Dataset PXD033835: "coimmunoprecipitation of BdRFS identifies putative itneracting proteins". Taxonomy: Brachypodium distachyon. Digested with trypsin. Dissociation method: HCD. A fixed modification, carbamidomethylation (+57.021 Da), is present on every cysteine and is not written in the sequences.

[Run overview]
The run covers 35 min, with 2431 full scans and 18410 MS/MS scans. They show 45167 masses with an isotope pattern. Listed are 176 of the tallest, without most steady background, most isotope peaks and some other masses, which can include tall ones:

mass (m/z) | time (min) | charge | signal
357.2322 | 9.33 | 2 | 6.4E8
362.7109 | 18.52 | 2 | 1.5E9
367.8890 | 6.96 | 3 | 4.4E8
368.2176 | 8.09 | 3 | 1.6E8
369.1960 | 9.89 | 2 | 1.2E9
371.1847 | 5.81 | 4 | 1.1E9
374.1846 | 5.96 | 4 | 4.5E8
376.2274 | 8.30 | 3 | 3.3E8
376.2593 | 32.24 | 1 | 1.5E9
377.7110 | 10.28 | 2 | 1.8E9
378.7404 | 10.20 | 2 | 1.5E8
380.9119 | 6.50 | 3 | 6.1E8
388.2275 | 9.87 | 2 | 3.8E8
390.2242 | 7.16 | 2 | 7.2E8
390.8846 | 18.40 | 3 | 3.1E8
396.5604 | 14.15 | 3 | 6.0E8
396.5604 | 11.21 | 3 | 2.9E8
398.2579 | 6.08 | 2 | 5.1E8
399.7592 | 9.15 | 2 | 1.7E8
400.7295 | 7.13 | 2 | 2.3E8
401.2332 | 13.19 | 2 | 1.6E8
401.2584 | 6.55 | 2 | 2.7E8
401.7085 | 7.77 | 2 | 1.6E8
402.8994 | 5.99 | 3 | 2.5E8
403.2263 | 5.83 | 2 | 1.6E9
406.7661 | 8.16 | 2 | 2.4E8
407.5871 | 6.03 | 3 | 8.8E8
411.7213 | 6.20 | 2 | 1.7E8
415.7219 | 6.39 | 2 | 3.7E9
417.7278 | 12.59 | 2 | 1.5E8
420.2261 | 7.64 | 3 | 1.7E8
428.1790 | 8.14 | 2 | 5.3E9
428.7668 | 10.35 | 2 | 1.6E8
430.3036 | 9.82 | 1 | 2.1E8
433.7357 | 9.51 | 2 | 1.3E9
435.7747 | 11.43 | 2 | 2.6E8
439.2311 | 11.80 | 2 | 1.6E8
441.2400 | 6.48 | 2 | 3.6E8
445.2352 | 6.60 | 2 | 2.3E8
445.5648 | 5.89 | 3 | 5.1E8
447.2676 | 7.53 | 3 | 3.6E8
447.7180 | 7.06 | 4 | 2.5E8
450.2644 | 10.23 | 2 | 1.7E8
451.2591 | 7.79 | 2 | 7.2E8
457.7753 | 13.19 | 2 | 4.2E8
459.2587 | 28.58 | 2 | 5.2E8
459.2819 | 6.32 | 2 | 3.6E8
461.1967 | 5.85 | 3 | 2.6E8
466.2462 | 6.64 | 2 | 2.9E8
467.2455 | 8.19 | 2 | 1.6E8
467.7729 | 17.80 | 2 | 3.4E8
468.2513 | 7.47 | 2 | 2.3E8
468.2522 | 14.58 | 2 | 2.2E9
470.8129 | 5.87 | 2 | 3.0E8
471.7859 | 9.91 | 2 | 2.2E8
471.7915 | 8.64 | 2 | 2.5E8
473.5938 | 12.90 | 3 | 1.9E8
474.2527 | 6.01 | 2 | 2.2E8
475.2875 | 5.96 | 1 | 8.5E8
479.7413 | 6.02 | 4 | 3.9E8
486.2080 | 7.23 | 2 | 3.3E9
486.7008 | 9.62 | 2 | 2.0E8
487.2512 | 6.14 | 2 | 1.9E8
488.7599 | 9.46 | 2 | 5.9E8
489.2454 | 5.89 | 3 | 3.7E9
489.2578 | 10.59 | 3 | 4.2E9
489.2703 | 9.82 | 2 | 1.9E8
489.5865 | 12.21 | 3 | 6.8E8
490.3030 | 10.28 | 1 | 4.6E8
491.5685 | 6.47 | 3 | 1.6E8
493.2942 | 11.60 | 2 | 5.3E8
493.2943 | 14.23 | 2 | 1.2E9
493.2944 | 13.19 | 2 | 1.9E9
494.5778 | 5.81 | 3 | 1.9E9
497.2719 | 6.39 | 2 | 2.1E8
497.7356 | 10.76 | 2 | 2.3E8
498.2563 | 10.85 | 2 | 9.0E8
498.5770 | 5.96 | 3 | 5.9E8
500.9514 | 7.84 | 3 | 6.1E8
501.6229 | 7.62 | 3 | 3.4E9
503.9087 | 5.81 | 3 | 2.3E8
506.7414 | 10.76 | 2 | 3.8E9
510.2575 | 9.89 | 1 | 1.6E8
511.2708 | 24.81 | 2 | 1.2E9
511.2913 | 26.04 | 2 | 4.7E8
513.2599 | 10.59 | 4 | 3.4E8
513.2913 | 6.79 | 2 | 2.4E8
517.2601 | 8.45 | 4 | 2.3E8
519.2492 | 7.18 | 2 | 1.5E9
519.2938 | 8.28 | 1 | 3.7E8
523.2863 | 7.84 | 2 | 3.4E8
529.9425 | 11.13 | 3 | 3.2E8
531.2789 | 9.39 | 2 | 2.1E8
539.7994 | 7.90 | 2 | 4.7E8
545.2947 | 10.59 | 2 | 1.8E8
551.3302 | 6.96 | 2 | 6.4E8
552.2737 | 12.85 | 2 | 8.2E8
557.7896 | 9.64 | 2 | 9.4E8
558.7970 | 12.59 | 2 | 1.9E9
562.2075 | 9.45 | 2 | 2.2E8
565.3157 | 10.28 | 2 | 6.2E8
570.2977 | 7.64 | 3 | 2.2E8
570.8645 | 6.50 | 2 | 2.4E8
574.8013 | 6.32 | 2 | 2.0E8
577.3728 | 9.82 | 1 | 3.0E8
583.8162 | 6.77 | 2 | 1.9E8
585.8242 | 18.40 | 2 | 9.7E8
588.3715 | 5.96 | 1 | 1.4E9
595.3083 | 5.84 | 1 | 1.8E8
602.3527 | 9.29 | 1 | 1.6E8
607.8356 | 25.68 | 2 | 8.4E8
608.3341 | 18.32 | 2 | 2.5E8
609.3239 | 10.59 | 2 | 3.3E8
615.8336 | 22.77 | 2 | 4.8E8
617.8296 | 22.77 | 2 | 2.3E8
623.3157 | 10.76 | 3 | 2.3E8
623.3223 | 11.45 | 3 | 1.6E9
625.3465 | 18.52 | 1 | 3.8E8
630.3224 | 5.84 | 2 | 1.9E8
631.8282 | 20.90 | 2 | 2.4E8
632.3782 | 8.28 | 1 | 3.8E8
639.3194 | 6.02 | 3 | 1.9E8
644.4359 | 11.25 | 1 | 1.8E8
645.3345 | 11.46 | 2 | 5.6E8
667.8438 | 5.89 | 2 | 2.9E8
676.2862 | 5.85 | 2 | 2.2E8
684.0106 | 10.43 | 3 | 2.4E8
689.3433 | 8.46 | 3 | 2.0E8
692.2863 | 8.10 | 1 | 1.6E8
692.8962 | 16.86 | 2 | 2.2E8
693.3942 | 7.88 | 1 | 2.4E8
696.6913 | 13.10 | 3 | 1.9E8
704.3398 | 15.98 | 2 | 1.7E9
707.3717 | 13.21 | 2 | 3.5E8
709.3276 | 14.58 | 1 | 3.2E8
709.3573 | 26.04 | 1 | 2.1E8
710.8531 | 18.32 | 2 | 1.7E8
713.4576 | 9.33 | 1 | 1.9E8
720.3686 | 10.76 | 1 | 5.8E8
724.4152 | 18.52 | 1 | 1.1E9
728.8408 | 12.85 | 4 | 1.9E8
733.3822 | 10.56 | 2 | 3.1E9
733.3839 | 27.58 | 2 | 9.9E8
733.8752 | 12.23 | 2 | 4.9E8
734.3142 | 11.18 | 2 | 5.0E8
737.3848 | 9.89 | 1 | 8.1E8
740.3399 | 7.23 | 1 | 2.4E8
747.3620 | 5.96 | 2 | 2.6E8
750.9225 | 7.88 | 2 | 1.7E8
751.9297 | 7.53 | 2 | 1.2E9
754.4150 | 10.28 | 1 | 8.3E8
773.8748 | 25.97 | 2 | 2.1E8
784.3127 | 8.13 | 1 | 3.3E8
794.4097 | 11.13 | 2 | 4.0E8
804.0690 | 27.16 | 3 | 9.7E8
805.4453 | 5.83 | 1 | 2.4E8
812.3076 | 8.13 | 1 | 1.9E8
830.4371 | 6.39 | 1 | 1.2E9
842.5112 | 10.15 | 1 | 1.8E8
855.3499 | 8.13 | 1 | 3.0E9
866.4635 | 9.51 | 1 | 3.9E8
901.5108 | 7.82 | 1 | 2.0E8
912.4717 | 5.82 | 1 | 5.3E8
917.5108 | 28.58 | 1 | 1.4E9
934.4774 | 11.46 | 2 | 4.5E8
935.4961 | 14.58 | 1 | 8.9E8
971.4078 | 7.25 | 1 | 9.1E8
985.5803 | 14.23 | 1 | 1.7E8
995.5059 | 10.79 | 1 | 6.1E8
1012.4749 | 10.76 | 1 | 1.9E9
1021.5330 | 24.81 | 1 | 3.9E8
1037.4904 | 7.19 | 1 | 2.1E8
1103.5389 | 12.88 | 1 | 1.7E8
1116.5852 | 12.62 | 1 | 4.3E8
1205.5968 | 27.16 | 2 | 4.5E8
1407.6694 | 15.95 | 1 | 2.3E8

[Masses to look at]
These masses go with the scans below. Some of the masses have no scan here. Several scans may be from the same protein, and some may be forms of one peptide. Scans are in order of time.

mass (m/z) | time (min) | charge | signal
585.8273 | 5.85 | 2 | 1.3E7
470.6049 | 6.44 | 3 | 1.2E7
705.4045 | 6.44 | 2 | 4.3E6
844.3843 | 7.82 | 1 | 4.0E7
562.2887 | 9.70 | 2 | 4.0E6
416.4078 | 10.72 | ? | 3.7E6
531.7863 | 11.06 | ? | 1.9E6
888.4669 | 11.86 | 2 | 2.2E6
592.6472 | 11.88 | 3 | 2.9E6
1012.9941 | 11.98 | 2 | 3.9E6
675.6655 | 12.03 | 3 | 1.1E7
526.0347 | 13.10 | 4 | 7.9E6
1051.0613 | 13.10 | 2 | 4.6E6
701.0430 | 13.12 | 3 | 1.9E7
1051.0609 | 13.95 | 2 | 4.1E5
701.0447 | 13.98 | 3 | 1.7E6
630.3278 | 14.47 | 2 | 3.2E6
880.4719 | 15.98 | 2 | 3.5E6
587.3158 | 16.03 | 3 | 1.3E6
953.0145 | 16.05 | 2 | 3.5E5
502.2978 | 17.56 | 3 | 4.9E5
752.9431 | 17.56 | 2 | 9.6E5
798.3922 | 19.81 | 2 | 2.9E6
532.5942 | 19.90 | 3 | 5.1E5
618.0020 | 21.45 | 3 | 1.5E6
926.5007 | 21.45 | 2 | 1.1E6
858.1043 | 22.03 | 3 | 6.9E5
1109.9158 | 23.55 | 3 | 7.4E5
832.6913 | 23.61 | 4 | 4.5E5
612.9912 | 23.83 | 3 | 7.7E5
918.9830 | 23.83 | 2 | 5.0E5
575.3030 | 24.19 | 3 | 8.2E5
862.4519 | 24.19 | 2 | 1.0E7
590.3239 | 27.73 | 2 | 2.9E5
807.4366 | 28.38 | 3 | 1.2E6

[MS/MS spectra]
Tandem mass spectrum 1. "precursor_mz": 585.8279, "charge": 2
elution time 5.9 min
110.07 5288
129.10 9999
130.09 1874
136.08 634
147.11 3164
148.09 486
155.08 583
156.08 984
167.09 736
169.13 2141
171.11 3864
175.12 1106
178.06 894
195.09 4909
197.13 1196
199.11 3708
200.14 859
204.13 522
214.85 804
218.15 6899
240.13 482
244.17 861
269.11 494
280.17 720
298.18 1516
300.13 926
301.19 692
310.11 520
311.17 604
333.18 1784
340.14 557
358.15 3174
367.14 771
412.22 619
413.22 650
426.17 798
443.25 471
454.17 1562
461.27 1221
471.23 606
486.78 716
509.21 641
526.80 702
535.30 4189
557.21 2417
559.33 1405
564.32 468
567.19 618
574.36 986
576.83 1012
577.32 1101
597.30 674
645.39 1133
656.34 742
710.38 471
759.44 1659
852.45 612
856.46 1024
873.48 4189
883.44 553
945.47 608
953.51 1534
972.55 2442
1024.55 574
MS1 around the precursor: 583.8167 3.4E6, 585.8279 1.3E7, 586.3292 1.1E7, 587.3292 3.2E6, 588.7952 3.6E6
Peaks accounted for: 147.11 is y1, 218.15 is y2, 333.18 is y3, 461.27 is y4, 574.36 is y5, 645.39 is y6, 759.44 is y7, 873.48 is y8, 972.55 is y9, 486.78 is y9 2+, 535.30 is y10 2+, 199.11 is b2, 298.18 is b3, 412.22 is b4, 597.30 is b6, 953.51 is b9, 1024.55 is b10, 129.10 is y1-H2O, 130.09 is y1-NH3, 200.14 is y2-H2O, 856.46 is y8-NH3, 280.17 is b3-H2O, 171.11 is a2, 576.83 is prec-H2O 2+, 169.13 is PV-CO internal, 197.13 is PV internal, 300.13 is NNA internal, 311.17 is PVN internal, 413.22 is NNAL internal, 577.32 is prec-H2O 2+ isotope
Assignment: TPVNNALKDAK (high, 99%)
From: Uncharacterized protein (LOC100842588, I1ITD0)

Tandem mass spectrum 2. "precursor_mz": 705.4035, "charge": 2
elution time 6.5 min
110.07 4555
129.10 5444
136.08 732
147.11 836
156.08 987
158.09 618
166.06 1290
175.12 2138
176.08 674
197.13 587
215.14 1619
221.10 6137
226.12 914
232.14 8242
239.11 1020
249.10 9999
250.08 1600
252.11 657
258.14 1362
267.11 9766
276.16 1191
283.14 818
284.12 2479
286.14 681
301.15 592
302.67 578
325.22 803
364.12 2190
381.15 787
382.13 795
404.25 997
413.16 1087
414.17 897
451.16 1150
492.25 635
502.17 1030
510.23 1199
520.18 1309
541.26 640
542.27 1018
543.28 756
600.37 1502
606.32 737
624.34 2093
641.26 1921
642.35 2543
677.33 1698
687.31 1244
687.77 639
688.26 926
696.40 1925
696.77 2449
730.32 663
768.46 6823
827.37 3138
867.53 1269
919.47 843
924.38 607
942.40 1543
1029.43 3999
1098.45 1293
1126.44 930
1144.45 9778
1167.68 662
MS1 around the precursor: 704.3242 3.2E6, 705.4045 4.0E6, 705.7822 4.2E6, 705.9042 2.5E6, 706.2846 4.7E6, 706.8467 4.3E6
Peaks accounted for: 147.11 is y1, 276.16 is y2, 404.25 is y3, 600.37 is y5, 768.46 is y7, 867.53 is y8, 1167.68 is y11, 543.28 is b5, 642.35 is b6, 129.10 is y1-H2O, 258.14 is y2-H2O, 624.34 is b6-H2O, 215.14 is a2, 696.40 is prec-H2O 2+
Assignment: ELGDKVPAPVKEK (high, 99%)
From: Uncharacterized protein (LOC100842588, I1ITD0)

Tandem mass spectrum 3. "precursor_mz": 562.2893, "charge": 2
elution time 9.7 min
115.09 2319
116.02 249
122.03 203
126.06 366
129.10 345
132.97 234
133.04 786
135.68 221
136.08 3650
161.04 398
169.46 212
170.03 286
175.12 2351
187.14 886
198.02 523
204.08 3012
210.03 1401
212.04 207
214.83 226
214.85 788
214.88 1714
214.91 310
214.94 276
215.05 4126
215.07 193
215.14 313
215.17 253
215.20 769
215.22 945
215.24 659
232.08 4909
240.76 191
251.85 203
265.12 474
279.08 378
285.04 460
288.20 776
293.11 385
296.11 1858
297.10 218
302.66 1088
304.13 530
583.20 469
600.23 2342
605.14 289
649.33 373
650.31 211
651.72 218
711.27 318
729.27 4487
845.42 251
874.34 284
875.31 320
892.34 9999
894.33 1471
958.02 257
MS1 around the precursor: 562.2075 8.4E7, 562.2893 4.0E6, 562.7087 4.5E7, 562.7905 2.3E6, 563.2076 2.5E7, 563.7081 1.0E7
Peaks accounted for: no assignments
Assignment: no confident match

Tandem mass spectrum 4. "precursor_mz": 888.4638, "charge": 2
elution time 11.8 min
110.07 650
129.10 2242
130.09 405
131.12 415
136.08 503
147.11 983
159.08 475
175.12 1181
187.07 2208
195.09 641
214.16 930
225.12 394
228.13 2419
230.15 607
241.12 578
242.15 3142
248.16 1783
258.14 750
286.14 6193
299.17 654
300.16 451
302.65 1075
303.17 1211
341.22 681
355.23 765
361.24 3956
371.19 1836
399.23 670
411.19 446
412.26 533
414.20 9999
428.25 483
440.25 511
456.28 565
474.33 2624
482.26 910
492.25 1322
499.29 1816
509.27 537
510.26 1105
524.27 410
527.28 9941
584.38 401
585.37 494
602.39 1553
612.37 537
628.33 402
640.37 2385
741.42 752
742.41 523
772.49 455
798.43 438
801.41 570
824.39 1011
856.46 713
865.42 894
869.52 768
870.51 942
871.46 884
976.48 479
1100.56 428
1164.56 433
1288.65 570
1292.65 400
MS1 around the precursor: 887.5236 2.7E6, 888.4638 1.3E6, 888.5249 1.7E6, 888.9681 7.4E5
Peaks accounted for: 147.11 is y1, 492.25 is y4, 865.42 is y9, 1164.56 is y12, 1292.65 is y13, 242.15 is b2, 371.19 is b3, 612.37 is b5, 798.43 is b7, 129.10 is y1-H2O, 130.09 is y1-NH3, 230.15 is y2-CH4SO, 801.41 is y9-CH4SO, 1100.56 is y12-CH4SO, 225.12 is b2-NH3, 214.16 is a2, 584.38 is a5, 856.46 is prec-CH4SO 2+
Assignment: LQELKDAIAGGSTPTM[Oxidation]K (fairly high, 90%)
From: Uncharacterized protein (LOC100842588, I1ITD0)

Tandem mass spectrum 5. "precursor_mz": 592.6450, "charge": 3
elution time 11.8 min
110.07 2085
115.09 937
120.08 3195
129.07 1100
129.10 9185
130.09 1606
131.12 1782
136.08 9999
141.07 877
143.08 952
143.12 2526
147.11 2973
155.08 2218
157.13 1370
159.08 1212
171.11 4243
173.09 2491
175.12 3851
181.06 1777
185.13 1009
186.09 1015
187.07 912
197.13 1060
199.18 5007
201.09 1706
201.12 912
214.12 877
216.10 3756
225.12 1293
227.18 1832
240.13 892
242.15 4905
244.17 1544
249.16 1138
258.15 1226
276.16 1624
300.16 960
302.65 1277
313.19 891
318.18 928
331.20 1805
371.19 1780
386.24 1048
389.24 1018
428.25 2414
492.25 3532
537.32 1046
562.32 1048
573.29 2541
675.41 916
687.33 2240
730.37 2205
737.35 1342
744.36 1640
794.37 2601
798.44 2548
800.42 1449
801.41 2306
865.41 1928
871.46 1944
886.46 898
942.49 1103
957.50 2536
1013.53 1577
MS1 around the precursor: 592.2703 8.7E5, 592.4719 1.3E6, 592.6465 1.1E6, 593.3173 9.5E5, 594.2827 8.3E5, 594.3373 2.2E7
Same neutral mass as scan 4, at another charge and at about the same time. Shared peaks include that scan's b2, b3, b7, y1, y4 and y9.
Peaks accounted for: 147.11 is y1, 492.25 is y4, 737.35 is y7, 794.37 is y8, 865.41 is y9, 242.15 is b2, 371.19 is b3, 798.44 is b7, 129.10 is y1-H2O, 130.09 is y1-NH3, 331.20 is y3-CH4SO, 428.25 is y4-CH4SO, 730.37 is y8-CH4SO, 801.41 is y9-CH4SO, 225.12 is b2-NH3
Assignment: LQELKDAIAGGSTPTM[Oxidation]K (high, 99%)
From: Uncharacterized protein (LOC100842588, I1ITD0)

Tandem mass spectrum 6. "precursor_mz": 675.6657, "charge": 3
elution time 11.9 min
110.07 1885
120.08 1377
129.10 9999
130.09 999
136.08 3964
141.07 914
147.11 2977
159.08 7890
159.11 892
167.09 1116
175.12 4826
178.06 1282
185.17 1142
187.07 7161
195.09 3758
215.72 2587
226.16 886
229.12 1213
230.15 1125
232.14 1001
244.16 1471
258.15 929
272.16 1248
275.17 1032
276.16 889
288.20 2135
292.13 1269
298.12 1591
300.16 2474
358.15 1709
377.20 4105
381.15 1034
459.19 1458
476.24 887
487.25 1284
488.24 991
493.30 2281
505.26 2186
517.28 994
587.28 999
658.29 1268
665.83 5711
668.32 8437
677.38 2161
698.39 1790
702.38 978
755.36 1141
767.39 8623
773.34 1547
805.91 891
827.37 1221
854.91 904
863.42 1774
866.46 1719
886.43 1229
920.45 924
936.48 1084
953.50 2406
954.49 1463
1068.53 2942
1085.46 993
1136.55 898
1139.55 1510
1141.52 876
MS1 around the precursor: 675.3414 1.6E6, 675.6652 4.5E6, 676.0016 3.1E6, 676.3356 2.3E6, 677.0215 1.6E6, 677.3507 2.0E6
Peaks accounted for: 147.11 is y1, 276.16 is y2, 377.20 is y3, 505.26 is y4, 668.32 is y5, 767.39 is y6, 866.46 is y7, 953.50 is y8, 1068.53 is y9, 1139.55 is y10, 805.91 is y14 2+, 863.42 is y15 2+, 187.07 is b2, 300.16 is b3, 886.43 is b8, 129.10 is y1-H2O, 130.09 is y1-NH3, 258.15 is y2-H2O, 487.25 is y4-H2O, 488.24 is y4-NH3, 854.91 is y15-NH3 2+, 1141.52 is b11-H2O, 159.08 is a2, 272.16 is a3, 229.12 is ID internal, 230.15 is TK internal, 292.13 is YQ internal, 136.08 is imm(Y)
Assignment: DAIDTKNQADSVVYQTEK (high, 99%)
From: Uncharacterized protein (LOC100842588, I1ITD0)

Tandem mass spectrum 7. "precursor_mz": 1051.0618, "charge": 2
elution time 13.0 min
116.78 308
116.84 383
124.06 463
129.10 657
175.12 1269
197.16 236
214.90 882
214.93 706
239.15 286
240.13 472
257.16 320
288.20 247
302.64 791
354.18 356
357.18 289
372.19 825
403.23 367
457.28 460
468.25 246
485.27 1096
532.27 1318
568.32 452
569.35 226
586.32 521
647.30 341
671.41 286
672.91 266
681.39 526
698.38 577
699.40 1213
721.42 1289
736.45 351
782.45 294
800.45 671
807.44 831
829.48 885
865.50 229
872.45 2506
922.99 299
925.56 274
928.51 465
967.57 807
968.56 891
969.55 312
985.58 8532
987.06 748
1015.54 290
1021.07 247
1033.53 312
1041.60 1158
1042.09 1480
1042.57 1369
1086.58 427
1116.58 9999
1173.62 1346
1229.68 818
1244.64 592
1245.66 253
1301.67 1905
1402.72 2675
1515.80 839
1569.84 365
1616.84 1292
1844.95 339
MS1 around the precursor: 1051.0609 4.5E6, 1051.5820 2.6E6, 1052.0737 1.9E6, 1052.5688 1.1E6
Peaks accounted for: 175.12 is y1, 403.23 is y3, 532.27 is y4, 647.30 is y5, 872.45 is y7, 1086.58 is y9, 1173.62 is y10, 1244.64 is y11, 1301.67 is y12, 1402.72 is y13, 1515.80 is y14, 1616.84 is y15, 1844.95 is y17, 922.99 is y17 2+, 257.16 is b2, 372.19 is b3, 485.27 is b4, 586.32 is b5, 699.40 is b6, 800.45 is b7, 928.51 is b9, 1015.54 is b10, 1116.58 is b11, 1229.68 is b12, 1569.84 is b15, 239.15 is b2-H2O, 240.13 is b2-NH3, 354.18 is b3-H2O, 468.25 is b4-NH3, 568.32 is b5-H2O, 681.39 is b6-H2O, 782.45 is b7-H2O, 457.28 is a4, 671.41 is a6, 1042.57 is prec-NH3 2+, 357.18 is QDI internal
Assignment: KQDITITGASTLPKDEVER (high, 99%)
From: Uncharacterized protein (LOC100842588, I1ITD0)

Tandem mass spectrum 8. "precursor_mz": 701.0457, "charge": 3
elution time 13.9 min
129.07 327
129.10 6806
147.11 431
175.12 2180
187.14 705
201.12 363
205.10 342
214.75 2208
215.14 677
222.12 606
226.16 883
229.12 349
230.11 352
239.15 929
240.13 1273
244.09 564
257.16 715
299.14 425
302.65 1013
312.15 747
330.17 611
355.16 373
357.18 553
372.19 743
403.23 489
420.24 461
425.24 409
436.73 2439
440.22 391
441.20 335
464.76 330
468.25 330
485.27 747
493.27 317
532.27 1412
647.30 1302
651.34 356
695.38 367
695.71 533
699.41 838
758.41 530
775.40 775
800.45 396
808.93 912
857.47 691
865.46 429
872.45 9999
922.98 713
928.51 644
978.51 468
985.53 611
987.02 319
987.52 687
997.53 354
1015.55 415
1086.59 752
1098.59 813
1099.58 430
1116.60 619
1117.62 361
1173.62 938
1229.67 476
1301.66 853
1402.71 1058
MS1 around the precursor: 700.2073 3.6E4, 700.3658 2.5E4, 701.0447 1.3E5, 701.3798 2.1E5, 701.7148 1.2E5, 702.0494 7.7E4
The same neutral mass as scan 7, in a different charge state. The peaks in common include scan 7's y4, y5, y7, y9, y10, y12, y13 and y17 2+.
Peaks accounted for: 175.12 is y1, 403.23 is y3, 532.27 is y4, 647.30 is y5, 775.40 is y6, 872.45 is y7, 436.73 is y7 2+, 985.53 is y8, 493.27 is y8 2+, 1086.59 is y9, 1173.62 is y10, 1301.66 is y12, 651.34 is y12 2+, 1402.71 is y13, 758.41 is y14 2+, 808.93 is y15 2+, 865.46 is y16 2+, 922.98 is y17 2+, 987.02 is y18 2+, 257.16 is b2, 372.19 is b3, 485.27 is b4, 699.41 is b6, 800.45 is b7, 857.47 is b8, 928.51 is b9, 464.76 is b9 2+, 1015.55 is b10, 1116.60 is b11, 1229.67 is b12, 978.51 is y18-NH3 2+, 239.15 is b2-H2O, 240.13 is b2-NH3, 355.16 is b3-NH3, 468.25 is b4-NH3, 420.24 is b8-H2O 2+, 997.53 is b10-H2O, 1098.59 is b11-H2O, 1099.58 is b11-NH3, 695.38 is prec-NH3 3+, 129.07 is GA internal, 187.14 is IT-CO internal, 201.12 is DI-CO internal, 215.14 is IT internal, 226.16 is PK internal, 229.12 is DI internal, 230.11 is TGA internal, 244.09 is QD internal, 312.15 is DIT-H2O internal, 330.17 is DIT internal, 357.18 is QDI internal, 695.71 is prec-NH3 3+ isotope, 987.52 is y18 2+ isotope
Assignment: KQDITITGASTLPKDEVER (high, 99%)
From: Uncharacterized protein (LOC100842588, I1ITD0)

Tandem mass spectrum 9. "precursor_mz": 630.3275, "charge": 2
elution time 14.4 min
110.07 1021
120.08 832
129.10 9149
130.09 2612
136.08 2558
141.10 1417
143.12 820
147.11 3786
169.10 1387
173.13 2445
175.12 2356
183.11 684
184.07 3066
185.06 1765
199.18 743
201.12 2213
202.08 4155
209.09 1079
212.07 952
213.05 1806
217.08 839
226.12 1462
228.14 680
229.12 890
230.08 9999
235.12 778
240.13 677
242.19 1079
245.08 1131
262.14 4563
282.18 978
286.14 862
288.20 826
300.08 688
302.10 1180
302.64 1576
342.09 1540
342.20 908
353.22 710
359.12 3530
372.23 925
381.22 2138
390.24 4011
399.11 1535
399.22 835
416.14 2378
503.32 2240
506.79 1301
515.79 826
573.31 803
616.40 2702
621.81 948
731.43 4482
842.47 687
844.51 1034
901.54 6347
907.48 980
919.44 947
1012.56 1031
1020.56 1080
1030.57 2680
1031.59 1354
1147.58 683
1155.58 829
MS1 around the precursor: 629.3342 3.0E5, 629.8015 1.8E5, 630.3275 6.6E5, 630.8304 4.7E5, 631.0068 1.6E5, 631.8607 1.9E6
Peaks accounted for: 147.11 is y1, 262.14 is y2, 390.24 is y3, 503.32 is y4, 616.40 is y5, 731.43 is y6, 901.54 is y8, 1030.57 is y9, 515.79 is y9 2+, 573.31 is y10 2+, 230.08 is b2, 359.12 is b3, 416.14 is b4, 129.10 is y1-H2O, 130.09 is y1-NH3, 372.23 is y3-H2O, 1012.56 is y9-H2O, 506.79 is y9-H2O 2+, 212.07 is b2-H2O, 213.05 is b2-NH3, 342.09 is b3-NH3, 399.11 is b4-NH3, 202.08 is a2, 621.81 is prec-NH3 2+, 201.12 is ID-CO internal, 217.08 is DE-CO internal, 229.12 is ID internal, 242.19 is LK internal, 245.08 is DE internal, 286.14 is GID internal, 302.10 is DEG internal, 399.22 is GIDL internal
Assignment: NDEGIDLLKDK (high, 99%)
From: Uncharacterized protein (LOC100842588, I1ITD0)

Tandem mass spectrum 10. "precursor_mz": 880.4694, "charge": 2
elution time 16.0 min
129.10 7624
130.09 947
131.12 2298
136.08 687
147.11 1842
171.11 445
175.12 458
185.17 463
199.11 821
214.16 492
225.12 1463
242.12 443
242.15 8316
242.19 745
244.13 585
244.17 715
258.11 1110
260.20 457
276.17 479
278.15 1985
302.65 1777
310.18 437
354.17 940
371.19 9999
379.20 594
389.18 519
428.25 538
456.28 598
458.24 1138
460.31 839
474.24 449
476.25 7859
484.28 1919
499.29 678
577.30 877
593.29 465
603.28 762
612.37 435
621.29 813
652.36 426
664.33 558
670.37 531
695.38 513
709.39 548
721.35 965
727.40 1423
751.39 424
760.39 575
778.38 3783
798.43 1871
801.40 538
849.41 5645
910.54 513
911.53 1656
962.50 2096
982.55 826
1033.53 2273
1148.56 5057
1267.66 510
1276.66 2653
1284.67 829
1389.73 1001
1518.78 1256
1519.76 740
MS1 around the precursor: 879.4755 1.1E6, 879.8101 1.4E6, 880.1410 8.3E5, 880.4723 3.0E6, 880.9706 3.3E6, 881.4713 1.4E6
Compared with scan 4, the neutral mass is about 15.99 Da lighter. Recurring here: that scan's b2, b3, b5, b7 and y1. Moved by the same mass: scan 4's y4 to 476.25, y9 to 849.41, y12 to 1148.56, y13 to 1276.66.
Peaks accounted for: 147.11 is y1, 278.15 is y2, 379.20 is y3, 476.25 is y4, 577.30 is y5, 664.33 is y6, 721.35 is y7, 778.38 is y8, 849.41 is y9, 962.50 is y10, 1033.53 is y11, 1148.56 is y12, 1276.66 is y13, 1389.73 is y14, 695.38 is y14 2+, 1518.78 is y15, 242.15 is b2, 371.19 is b3, 484.28 is b4, 612.37 is b5, 727.40 is b6, 798.43 is b7, 982.55 is b9, 1284.67 is b13, 129.10 is y1-H2O, 130.09 is y1-NH3, 458.24 is y4-H2O, 225.12 is b2-NH3, 354.17 is b3-NH3, 709.39 is b6-H2O, 1267.66 is b13-NH3, 214.16 is a2, 456.28 is a4, 171.11 is TP-CO internal, 199.11 is TP internal, 242.19 is LK internal, 244.13 is KD internal, 258.11 is QE internal, 428.25 is LKDA internal, 499.29 is QELK internal
Assignment: LQELKDAIAGGSTPTMK (high, 99%)
From: Uncharacterized protein (LOC100842588, I1ITD0)

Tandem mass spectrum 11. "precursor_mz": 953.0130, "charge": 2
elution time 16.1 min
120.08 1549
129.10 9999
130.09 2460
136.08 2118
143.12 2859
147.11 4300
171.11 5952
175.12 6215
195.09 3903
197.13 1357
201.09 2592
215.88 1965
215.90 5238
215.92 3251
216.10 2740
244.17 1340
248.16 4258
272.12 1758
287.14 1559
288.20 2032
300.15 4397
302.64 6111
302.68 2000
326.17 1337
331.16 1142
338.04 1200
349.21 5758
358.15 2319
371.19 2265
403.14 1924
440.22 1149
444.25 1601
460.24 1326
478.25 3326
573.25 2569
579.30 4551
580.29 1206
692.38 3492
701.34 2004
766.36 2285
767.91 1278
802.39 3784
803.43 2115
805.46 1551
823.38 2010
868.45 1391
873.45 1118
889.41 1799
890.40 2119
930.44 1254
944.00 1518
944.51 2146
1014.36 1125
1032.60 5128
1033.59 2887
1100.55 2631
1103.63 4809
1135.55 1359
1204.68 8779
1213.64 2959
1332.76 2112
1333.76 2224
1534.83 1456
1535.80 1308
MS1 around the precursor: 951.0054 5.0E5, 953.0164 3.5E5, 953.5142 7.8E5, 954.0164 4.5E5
Peaks accounted for: 147.11 is y1, 248.16 is y2, 349.21 is y3, 478.25 is y4, 579.30 is y5, 692.38 is y6, 805.46 is y7, 1032.60 is y10, 1103.63 is y11, 1204.68 is y12, 1332.76 is y13, 1534.83 is y15, 767.91 is y15 2+, 803.43 is y16 2+, 171.11 is b2, 300.15 is b3, 371.19 is b4, 573.25 is b6, 701.34 is b7, 802.39 is b8, 930.44 is b10, 1100.55 is b12, 1213.64 is b13, 129.10 is y1-H2O, 130.09 is y1-NH3, 460.24 is y4-H2O, 440.22 is b5-H2O, 143.12 is a2, 944.00 is prec-H2O 2+, 944.51 is prec-NH3 2+, 201.09 is AE internal, 272.12 is AEA internal, 287.14 is TAGG internal, 331.16 is SDK internal, 403.14 is EASD internal, 1333.76 is y13 isotope
Assignment: VAEASDKTAGGLILTETTK (high, 99%)
From: 20 kDa chaperonin, chloroplastic (LOC100837856, I1H026)

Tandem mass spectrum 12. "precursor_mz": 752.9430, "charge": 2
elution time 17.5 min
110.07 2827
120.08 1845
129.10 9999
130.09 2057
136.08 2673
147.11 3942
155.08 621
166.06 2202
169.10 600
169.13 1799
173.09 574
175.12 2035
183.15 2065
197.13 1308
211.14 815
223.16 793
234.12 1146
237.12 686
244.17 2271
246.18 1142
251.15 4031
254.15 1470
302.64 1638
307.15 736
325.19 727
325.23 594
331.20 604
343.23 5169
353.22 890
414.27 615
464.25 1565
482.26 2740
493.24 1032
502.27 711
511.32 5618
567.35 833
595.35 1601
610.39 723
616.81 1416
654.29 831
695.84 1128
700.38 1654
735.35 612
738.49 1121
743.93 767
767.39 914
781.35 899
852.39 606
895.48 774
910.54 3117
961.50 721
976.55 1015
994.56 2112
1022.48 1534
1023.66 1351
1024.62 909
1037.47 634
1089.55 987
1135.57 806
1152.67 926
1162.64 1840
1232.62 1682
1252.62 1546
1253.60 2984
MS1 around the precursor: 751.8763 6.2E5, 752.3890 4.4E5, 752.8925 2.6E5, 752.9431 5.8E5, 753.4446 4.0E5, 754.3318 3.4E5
Peaks accounted for: 147.11 is y1, 246.18 is y2, 343.23 is y3, 414.27 is y4, 511.32 is y5, 610.39 is y6, 738.49 is y7, 910.54 is y9, 1152.67 is y11, 353.22 is b3, 482.26 is b4, 595.35 is b5, 767.39 is b7, 895.48 is b8, 994.56 is b9, 1162.64 is b11, 129.10 is y1-H2O, 130.09 is y1-NH3, 464.25 is b4-H2O, 976.55 is b9-H2O, 197.13 is a2, 325.23 is a3, 567.35 is a5, 743.93 is prec-H2O 2+
Assignment: [Gln->pyro-Glu]-QLKELGDKVPAPVK (high, 99%)
From: Uncharacterized protein (LOC100842588, I1ITD0)

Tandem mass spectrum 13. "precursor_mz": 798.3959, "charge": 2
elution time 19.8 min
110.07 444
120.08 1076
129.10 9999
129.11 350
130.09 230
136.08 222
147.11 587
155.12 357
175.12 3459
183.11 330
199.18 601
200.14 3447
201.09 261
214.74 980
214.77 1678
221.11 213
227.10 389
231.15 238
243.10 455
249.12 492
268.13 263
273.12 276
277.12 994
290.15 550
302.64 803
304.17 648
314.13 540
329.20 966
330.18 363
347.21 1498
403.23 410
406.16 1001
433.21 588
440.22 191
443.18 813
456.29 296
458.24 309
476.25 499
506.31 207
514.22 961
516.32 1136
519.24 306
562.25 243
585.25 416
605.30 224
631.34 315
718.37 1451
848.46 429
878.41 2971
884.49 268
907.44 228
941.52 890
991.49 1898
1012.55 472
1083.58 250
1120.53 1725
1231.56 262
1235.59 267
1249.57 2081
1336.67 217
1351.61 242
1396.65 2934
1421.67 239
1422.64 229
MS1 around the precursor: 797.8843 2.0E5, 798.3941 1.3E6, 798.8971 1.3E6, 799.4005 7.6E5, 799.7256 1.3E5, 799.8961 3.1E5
Peaks accounted for: 175.12 is y1, 290.15 is y2, 403.23 is y3, 516.32 is y4, 631.34 is y5, 991.49 is y8, 1120.53 is y9, 1249.57 is y10, 1396.65 is y11, 200.14 is b2, 347.21 is b3, 476.25 is b4, 605.30 is b5, 718.37 is b6, 878.41 is b7, 1421.67 is b12, 273.12 is y2-NH3, 1231.56 is y10-H2O, 183.11 is b2-NH3, 329.20 is b3-H2O, 330.18 is b3-NH3, 458.24 is b4-H2O, 249.12 is FE-CO internal, 277.12 is FE internal, 406.16 is FEE internal, 120.08 is imm(F), 129.11 is imm(R)
Assignment: AKFEELCSDLIDR (low, 50%) or AKFEELCSDLLDR (low, 50%)
These differ only by I and L, which have the same mass.
From: Uncharacterized protein (LOC100842588, I1ITD0)

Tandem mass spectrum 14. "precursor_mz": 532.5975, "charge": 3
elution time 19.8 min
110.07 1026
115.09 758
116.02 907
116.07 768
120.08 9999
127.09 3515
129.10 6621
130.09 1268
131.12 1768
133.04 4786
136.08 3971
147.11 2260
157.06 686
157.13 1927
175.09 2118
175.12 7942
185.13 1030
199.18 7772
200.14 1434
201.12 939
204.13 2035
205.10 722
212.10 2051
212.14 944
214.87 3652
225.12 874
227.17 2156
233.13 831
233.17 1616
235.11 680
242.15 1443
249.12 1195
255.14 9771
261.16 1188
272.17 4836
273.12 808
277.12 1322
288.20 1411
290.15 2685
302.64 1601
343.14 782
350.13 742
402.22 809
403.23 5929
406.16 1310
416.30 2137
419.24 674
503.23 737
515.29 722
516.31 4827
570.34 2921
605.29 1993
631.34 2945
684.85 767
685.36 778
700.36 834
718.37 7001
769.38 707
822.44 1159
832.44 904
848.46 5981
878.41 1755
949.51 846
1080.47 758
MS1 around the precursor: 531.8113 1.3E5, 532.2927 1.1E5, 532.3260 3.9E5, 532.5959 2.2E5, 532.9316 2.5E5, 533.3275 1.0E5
Peaks accounted for: 175.12 is y1, 290.15 is y2, 403.23 is y3, 516.31 is y4, 631.34 is y5, 200.14 is b2, 605.29 is b5, 718.37 is b6, 878.41 is b7, 1080.47 is b9, 273.12 is y2-NH3, 406.16 is FEE internal, 120.08 is imm(F), 133.04 is imm(C(cam))
Assignment: AKFEELCSDLIDR (low, 50%) or AKFEELCSDLLDR (low, 50%)
These differ only by I and L, which have the same mass.
From: Uncharacterized protein (LOC100842588, I1ITD0)

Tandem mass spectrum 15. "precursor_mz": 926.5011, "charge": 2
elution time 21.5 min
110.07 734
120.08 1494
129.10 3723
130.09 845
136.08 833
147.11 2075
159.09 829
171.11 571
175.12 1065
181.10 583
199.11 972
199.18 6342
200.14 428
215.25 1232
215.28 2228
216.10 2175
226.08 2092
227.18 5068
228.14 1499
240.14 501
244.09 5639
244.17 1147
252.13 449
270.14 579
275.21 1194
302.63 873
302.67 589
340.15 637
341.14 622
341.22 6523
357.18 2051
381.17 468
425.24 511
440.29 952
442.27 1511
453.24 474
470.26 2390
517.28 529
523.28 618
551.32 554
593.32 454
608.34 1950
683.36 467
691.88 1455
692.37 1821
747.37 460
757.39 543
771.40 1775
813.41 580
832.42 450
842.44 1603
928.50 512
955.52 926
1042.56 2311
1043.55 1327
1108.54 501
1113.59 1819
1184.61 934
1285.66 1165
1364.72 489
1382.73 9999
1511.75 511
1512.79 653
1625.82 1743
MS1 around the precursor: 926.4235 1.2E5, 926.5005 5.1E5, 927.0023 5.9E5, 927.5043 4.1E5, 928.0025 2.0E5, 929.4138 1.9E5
Peaks accounted for: 147.11 is y1, 275.21 is y2, 551.32 is y4, 608.34 is y5, 771.40 is y6, 842.44 is y7, 955.52 is y8, 1042.56 is y9, 1113.59 is y10, 1184.61 is y11, 1285.66 is y12, 1382.73 is y13, 691.88 is y13 2+, 1511.75 is y14, 1625.82 is y15, 813.41 is y15 2+, 227.18 is b2, 341.22 is b3, 470.26 is b4, 129.10 is y1-H2O, 130.09 is y1-NH3, 1364.72 is y13-H2O, 683.36 is y13-NH3 2+, 747.37 is y14-H2O 2+, 453.24 is b4-NH3, 199.18 is a2, 442.27 is a4, 171.11 is PT-CO internal, 181.10 is PT-H2O internal, 199.11 is PT internal, 200.14 is IN-CO internal, 216.10 is NE-CO internal, 226.08 is NE-H2O internal, 228.14 is IN internal, 244.09 is NE internal, 252.13 is PTA-H2O internal, 270.14 is PTA internal, 341.14 is NEP internal, 357.18 is INE internal, 120.08 is imm(F), 136.08 is imm(Y), 692.37 is y13 2+ isotope
Assignment: IINEPTAASLAYGFEKK (high, 99%)
From: Uncharacterized protein (LOC100842588, I1ITD0)

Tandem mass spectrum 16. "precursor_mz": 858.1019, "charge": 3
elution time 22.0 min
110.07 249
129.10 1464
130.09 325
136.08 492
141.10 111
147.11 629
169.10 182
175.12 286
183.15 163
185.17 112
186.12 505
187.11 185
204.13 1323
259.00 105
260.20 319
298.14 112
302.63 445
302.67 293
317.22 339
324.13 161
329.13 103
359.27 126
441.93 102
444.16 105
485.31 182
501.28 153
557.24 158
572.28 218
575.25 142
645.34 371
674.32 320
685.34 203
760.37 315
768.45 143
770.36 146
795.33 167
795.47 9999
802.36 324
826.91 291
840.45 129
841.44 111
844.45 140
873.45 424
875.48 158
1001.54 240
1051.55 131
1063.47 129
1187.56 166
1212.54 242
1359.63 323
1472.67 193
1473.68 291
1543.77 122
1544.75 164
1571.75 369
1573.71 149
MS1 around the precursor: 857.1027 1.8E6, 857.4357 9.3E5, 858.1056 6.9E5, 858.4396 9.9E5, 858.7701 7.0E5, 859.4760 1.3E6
Peaks accounted for: 147.11 is y1, 204.13 is y2, 317.22 is y3, 485.31 is y5, 645.34 is y6, 760.37 is y7, 873.45 is y8, 1001.54 is y9, 501.28 is y9 2+, 298.14 is b3, 575.25 is b5, 674.32 is b6, 1187.56 is b10, 1472.67 is b13, 1571.75 is b14, 129.10 is y1-H2O, 130.09 is y1-NH3, 186.12 is y2-H2O, 187.11 is y2-NH3, 557.24 is b5-H2O, 329.13 is CPA internal, 136.08 is imm(Y), 1473.68 is b13 isotope
Assignment: [Gln->pyro-Glu]-QVSYNVLRDENGNVKLDCPAIGK (high, 99%)
From: Uncharacterized protein (LOC100842588, I1ITD0)

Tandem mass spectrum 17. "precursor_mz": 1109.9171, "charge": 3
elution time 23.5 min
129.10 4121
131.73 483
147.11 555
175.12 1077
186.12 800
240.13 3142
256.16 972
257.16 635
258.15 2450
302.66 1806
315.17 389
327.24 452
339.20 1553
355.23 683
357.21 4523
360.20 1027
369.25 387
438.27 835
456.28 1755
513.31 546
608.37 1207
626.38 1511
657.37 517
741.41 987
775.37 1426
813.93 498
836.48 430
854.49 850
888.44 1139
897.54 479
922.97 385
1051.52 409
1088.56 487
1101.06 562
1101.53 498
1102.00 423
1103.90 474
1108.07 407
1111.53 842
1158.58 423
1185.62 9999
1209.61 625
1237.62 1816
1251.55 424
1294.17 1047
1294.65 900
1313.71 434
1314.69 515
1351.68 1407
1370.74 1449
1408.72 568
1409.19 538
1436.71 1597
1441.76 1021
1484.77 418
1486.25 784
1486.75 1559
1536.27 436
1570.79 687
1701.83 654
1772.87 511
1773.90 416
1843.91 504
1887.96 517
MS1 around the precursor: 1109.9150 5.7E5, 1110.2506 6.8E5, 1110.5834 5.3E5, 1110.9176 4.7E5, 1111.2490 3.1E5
Peaks accounted for: 175.12 is y1, 360.20 is y3, 775.37 is y7, 888.44 is y8, 1088.56 is y10, 1185.62 is y11, 1313.71 is y12, 657.37 is y12 2+, 1370.74 is y13, 1441.76 is y14, 1701.83 is y16, 1772.87 is y17, 1843.91 is y18, 1108.07 is y22 2+, 1158.58 is y23 2+, 1237.62 is y25 2+, 1294.17 is y26 2+, 1351.68 is y27 2+, 1436.71 is y29 2+, 1486.25 is y30 2+, 258.15 is b2, 357.21 is b3, 456.28 is b4, 513.31 is b5, 626.38 is b6, 741.41 is b7, 854.49 is b8, 1314.69 is b13, 1484.77 is b15, 813.93 is b17 2+, 240.13 is b2-H2O, 339.20 is b3-H2O, 438.27 is b4-H2O, 608.37 is b6-H2O, 836.48 is b8-H2O, 1103.90 is prec-H2O 3+, 186.12 is GK internal, 256.16 is VVG internal, 257.16 is AGK internal, 327.24 is KVV internal, 369.25 is VVGI internal, 1486.75 is y30 2+ isotope
Assignment: EKVVGIDLGTTNSAVAAMEAGKPTVITNAEGQR (high, 99%)
From: Uncharacterized protein (LOC100842588, I1ITD0)

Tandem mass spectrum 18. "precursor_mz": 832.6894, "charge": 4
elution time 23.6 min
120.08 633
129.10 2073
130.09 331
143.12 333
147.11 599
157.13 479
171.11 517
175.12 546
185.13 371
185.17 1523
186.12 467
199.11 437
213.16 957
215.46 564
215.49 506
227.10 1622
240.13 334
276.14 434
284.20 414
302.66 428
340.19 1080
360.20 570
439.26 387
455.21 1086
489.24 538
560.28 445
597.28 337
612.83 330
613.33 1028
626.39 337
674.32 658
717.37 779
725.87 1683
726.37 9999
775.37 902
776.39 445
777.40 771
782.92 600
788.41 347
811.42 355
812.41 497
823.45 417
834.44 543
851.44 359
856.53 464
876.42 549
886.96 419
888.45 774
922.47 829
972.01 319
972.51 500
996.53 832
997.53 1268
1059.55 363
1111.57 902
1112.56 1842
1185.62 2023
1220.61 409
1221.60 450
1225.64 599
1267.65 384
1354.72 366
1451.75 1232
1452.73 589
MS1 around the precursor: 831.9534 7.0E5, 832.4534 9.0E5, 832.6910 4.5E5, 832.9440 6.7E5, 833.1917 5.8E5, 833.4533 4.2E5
The same neutral mass as scan 17, at another charge and at about the same time. The peaks in common include scan 17's b6, y1, y3, y7, y8 and y11.
Peaks accounted for: 175.12 is y1, 360.20 is y3, 489.24 is y4, 560.28 is y5, 674.32 is y6, 775.37 is y7, 888.45 is y8, 1185.62 is y11, 851.44 is y16 2+, 886.96 is y17 2+, 922.47 is y18 2+, 972.01 is y19 2+, 626.39 is b6, 777.40 is y15-NH3 2+, 240.13 is b2-H2O, 340.19 is b3-NH3, 439.26 is b4-NH3, 1111.57 is b23-H2O 2+, 972.51 is y19 2+ isotope
Assignment: EKVVGIDLGTTNSAVAAMEAGKPTVITNAEGQR (fairly high, 90%)
From: Uncharacterized protein (LOC100842588, I1ITD0)

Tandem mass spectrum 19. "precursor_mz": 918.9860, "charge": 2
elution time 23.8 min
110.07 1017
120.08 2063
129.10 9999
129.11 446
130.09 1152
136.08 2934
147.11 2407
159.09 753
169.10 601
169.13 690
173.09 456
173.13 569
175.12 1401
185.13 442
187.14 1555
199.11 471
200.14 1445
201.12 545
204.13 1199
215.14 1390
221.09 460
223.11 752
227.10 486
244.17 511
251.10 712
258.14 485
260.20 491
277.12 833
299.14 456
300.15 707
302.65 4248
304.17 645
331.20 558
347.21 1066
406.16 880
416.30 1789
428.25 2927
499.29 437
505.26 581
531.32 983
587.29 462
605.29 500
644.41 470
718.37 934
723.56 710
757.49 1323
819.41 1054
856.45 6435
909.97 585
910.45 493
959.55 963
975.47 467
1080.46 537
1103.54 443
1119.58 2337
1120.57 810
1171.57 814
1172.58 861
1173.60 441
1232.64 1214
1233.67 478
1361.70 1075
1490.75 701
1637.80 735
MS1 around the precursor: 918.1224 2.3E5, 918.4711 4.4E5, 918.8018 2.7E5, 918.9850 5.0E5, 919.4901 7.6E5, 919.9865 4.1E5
Peaks accounted for: 147.11 is y1, 260.20 is y2, 416.30 is y3, 531.32 is y4, 644.41 is y5, 757.49 is y6, 959.55 is y8, 1119.58 is y9, 1232.64 is y10, 1361.70 is y11, 1490.75 is y12, 1637.80 is y13, 819.41 is y13 2+, 200.14 is b2, 347.21 is b3, 605.29 is b5, 718.37 is b6, 1080.46 is b9, 129.10 is y1-H2O, 130.09 is y1-NH3, 428.25 is y7-NH3 2+, 909.97 is prec-H2O 2+, 910.45 is prec-NH3 2+, 406.16 is FEE internal, 120.08 is imm(F), 129.11 is imm(R)
Assignment: AKFEELCSDLIDRLK (high, 99%)
From: Uncharacterized protein (LOC100842588, I1ITD0)

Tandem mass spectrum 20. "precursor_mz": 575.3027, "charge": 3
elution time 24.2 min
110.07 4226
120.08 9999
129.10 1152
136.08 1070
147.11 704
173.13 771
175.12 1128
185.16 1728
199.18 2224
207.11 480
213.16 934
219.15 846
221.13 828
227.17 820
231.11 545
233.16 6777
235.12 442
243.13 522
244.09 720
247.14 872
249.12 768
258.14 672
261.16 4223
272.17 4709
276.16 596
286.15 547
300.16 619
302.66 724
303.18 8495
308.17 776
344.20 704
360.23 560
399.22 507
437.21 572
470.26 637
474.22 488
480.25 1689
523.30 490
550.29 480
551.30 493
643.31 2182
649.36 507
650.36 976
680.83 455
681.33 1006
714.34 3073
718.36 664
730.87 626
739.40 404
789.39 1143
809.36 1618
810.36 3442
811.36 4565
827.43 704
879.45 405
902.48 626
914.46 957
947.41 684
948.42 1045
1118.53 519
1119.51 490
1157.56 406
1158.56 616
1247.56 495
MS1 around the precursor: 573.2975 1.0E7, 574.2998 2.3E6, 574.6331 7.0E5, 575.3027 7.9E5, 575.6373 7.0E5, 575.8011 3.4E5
Compared with scan 15, this peptide measures about 128.10 Da lighter. Shared peaks include that scan's b2, b4 and y1. Moved by the same mass: scan 15's y5 to 480.25 (y4 here), y6 to 643.31 (y5 here), y7 to 714.34 (y6 here), y8 to 827.43 (y7 here), y9 to 914.46 (y8 here).
Peaks accounted for: 147.11 is y1, 276.16 is y2, 480.25 is y4, 643.31 is y5, 714.34 is y6, 827.43 is y7, 914.46 is y8, 227.17 is b2, 470.26 is b4, 739.40 is b7, 129.10 is y1-H2O, 258.14 is y2-H2O, 550.29 is b5-NH3, 879.45 is b9-H2O, 199.18 is a2, 120.08 is imm(F), 136.08 is imm(Y)
Assignment: IINEPTAASLAYGFEK (high, 99%)
From: Uncharacterized protein (LOC100842588, I1ITD0)

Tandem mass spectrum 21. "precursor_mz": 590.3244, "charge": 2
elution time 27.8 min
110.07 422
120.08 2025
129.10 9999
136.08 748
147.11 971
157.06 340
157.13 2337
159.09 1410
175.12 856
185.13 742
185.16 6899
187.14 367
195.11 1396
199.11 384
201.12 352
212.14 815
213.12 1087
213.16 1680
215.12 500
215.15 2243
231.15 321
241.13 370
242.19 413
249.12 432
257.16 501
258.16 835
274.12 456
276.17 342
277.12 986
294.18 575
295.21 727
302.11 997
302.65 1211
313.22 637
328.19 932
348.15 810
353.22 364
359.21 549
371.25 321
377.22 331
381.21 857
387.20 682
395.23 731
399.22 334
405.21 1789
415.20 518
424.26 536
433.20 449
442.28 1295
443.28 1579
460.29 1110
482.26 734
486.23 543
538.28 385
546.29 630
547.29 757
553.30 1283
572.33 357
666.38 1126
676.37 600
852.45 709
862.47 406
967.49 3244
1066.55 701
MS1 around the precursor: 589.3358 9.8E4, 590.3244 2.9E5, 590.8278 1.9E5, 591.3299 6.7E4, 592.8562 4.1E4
Peaks accounted for: 147.11 is y1, 294.18 is y2, 395.23 is y3, 482.26 is y4, 553.30 is y5, 666.38 is y6, 852.45 is y7, 967.49 is y8, 1066.55 is y9, 213.16 is b2, 328.19 is b3, 129.10 is y1-H2O, 276.17 is y2-H2O, 377.22 is y3-H2O, 185.16 is a2, 415.20 is DWL internal, 486.23 is DWLA internal, 120.08 is imm(F), 159.09 is imm(W)
Assignment: IVDWLASTFK (high, 99%)
From: Uncharacterized protein (LOC100842588, I1ITD0)

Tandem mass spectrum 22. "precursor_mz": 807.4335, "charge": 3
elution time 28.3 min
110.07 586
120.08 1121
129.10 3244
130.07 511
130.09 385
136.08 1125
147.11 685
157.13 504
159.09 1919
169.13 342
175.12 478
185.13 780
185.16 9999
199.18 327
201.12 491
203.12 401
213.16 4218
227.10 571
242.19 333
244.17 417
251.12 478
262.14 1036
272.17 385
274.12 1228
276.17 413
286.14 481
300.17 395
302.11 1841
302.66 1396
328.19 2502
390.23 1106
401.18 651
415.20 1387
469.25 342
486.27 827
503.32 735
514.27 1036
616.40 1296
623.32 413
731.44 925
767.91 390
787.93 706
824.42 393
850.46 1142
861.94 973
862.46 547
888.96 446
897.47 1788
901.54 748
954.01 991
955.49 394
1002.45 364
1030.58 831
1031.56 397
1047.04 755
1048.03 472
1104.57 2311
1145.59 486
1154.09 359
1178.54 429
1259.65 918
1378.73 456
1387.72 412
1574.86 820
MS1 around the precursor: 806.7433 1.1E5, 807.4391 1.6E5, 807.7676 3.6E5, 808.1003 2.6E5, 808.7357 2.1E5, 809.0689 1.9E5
Relative to scan 9, the neutral mass is about 1160.64 Da heavier. Shared peaks include scan 9's y1, y2, y3, y4, y5, y6, y8 and y9.
Peaks accounted for: 147.11 is y1, 262.14 is y2, 390.23 is y3, 503.32 is y4, 616.40 is y5, 731.44 is y6, 901.54 is y8, 1030.58 is y9, 1145.59 is y10, 1259.65 is y11, 1387.72 is y12, 767.91 is y13 2+, 861.94 is y15 2+, 897.47 is y16 2+, 954.01 is y17 2+, 1047.04 is y18 2+, 1104.57 is y19 2+, 1154.09 is y20 2+, 213.16 is b2, 328.19 is b3, 514.27 is b4, 129.10 is y1-H2O, 130.09 is y1-NH3, 888.96 is y16-NH3 2+, 185.16 is a2, 486.27 is a4, 157.13 is LA-CO internal, 185.13 is LA internal, 242.19 is LK internal, 272.17 is WL-CO internal, 274.12 is DW-CO internal, 276.17 is FK internal, 286.14 is GID internal, 300.17 is WL internal, 302.11 is DW internal, 401.18 is VDW internal, 415.20 is DWL internal, 120.08 is imm(F), 159.09 is imm(W)
Assignment: IVDWLASTFKNDEGIDLLKDK (high, 99%)
From: Uncharacterized protein (LOC100842588, I1ITD0)

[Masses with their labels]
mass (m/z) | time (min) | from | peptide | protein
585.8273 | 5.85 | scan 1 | TPVNNALKDAK | Uncharacterized protein (I1ITD0)
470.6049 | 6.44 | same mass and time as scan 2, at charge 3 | ELGDKVPAPVKEK | Uncharacterized protein (I1ITD0)
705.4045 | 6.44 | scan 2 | ELGDKVPAPVKEK | Uncharacterized protein (I1ITD0)
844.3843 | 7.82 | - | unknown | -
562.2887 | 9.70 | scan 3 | unknown | -
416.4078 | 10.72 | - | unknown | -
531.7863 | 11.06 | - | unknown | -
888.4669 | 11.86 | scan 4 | LQELKDAIAGGSTPTM[Oxidation]K | Uncharacterized protein (I1ITD0)
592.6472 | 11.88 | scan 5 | LQELKDAIAGGSTPTM[Oxidation]K | Uncharacterized protein (I1ITD0)
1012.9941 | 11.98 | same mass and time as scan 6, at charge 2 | DAIDTKNQADSVVYQTEK | Uncharacterized protein (I1ITD0)
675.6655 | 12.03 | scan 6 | DAIDTKNQADSVVYQTEK | Uncharacterized protein (I1ITD0)
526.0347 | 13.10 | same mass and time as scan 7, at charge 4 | KQDITITGASTLPKDEVER | Uncharacterized protein (I1ITD0)
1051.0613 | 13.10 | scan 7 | KQDITITGASTLPKDEVER | Uncharacterized protein (I1ITD0)
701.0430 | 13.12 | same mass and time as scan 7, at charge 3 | KQDITITGASTLPKDEVER | Uncharacterized protein (I1ITD0)
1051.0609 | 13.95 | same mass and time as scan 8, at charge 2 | KQDITITGASTLPKDEVER | Uncharacterized protein (I1ITD0)
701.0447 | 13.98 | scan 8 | KQDITITGASTLPKDEVER | Uncharacterized protein (I1ITD0)
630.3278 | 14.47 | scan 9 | NDEGIDLLKDK | Uncharacterized protein (I1ITD0)
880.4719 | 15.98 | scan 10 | LQELKDAIAGGSTPTMK | Uncharacterized protein (I1ITD0)
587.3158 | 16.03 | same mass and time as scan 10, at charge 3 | LQELKDAIAGGSTPTMK | Uncharacterized protein (I1ITD0)
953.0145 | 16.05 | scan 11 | VAEASDKTAGGLILTETTK | 20 kDa chaperonin, chloroplastic (I1H026)
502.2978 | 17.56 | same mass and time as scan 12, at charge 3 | [Gln->pyro-Glu]-QLKELGDKVPAPVK | Uncharacterized protein (I1ITD0)
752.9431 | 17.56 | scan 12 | [Gln->pyro-Glu]-QLKELGDKVPAPVK | Uncharacterized protein (I1ITD0)
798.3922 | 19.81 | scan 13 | AKFEELCSDLIDR (I or L uncertain) | Uncharacterized protein (I1ITD0)
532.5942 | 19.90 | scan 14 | AKFEELCSDLIDR (I or L uncertain) | Uncharacterized protein (I1ITD0)
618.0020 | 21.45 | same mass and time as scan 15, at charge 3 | IINEPTAASLAYGFEKK | Uncharacterized protein (I1ITD0)
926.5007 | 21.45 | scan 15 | IINEPTAASLAYGFEKK | Uncharacterized protein (I1ITD0)
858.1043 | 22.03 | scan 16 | [Gln->pyro-Glu]-QVSYNVLRDENGNVKLDCPAIGK | Uncharacterized protein (I1ITD0)
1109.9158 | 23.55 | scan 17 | EKVVGIDLGTTNSAVAAMEAGKPTVITNAEGQR | Uncharacterized protein (I1ITD0)
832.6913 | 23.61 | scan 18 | EKVVGIDLGTTNSAVAAMEAGKPTVITNAEGQR | Uncharacterized protein (I1ITD0)
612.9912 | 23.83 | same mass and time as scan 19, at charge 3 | AKFEELCSDLIDRLK | Uncharacterized protein (I1ITD0)
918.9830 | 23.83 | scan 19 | AKFEELCSDLIDRLK | Uncharacterized protein (I1ITD0)
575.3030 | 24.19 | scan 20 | IINEPTAASLAYGFEK | Uncharacterized protein (I1ITD0)
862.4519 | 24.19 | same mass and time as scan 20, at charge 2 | IINEPTAASLAYGFEK | Uncharacterized protein (I1ITD0)
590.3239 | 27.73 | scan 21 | IVDWLASTFK | Uncharacterized protein (I1ITD0)
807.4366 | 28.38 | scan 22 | IVDWLASTFKNDEGIDLLKDK | Uncharacterized protein (I1ITD0)

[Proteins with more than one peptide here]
- Scans 1, 2, 4, 5, 6, 7, 8, 9, 10, 12, 13, 14, 15, 16, 17, 18, 19, 20, 21 and 22: 15 peptides of Uncharacterized protein (LOC100842588, I1ITD0). These scans cover residues 50-82, 134-156, 216-232, 279-299, 346-371, 539-557, 574-607 and 612-628 of its 688 residues.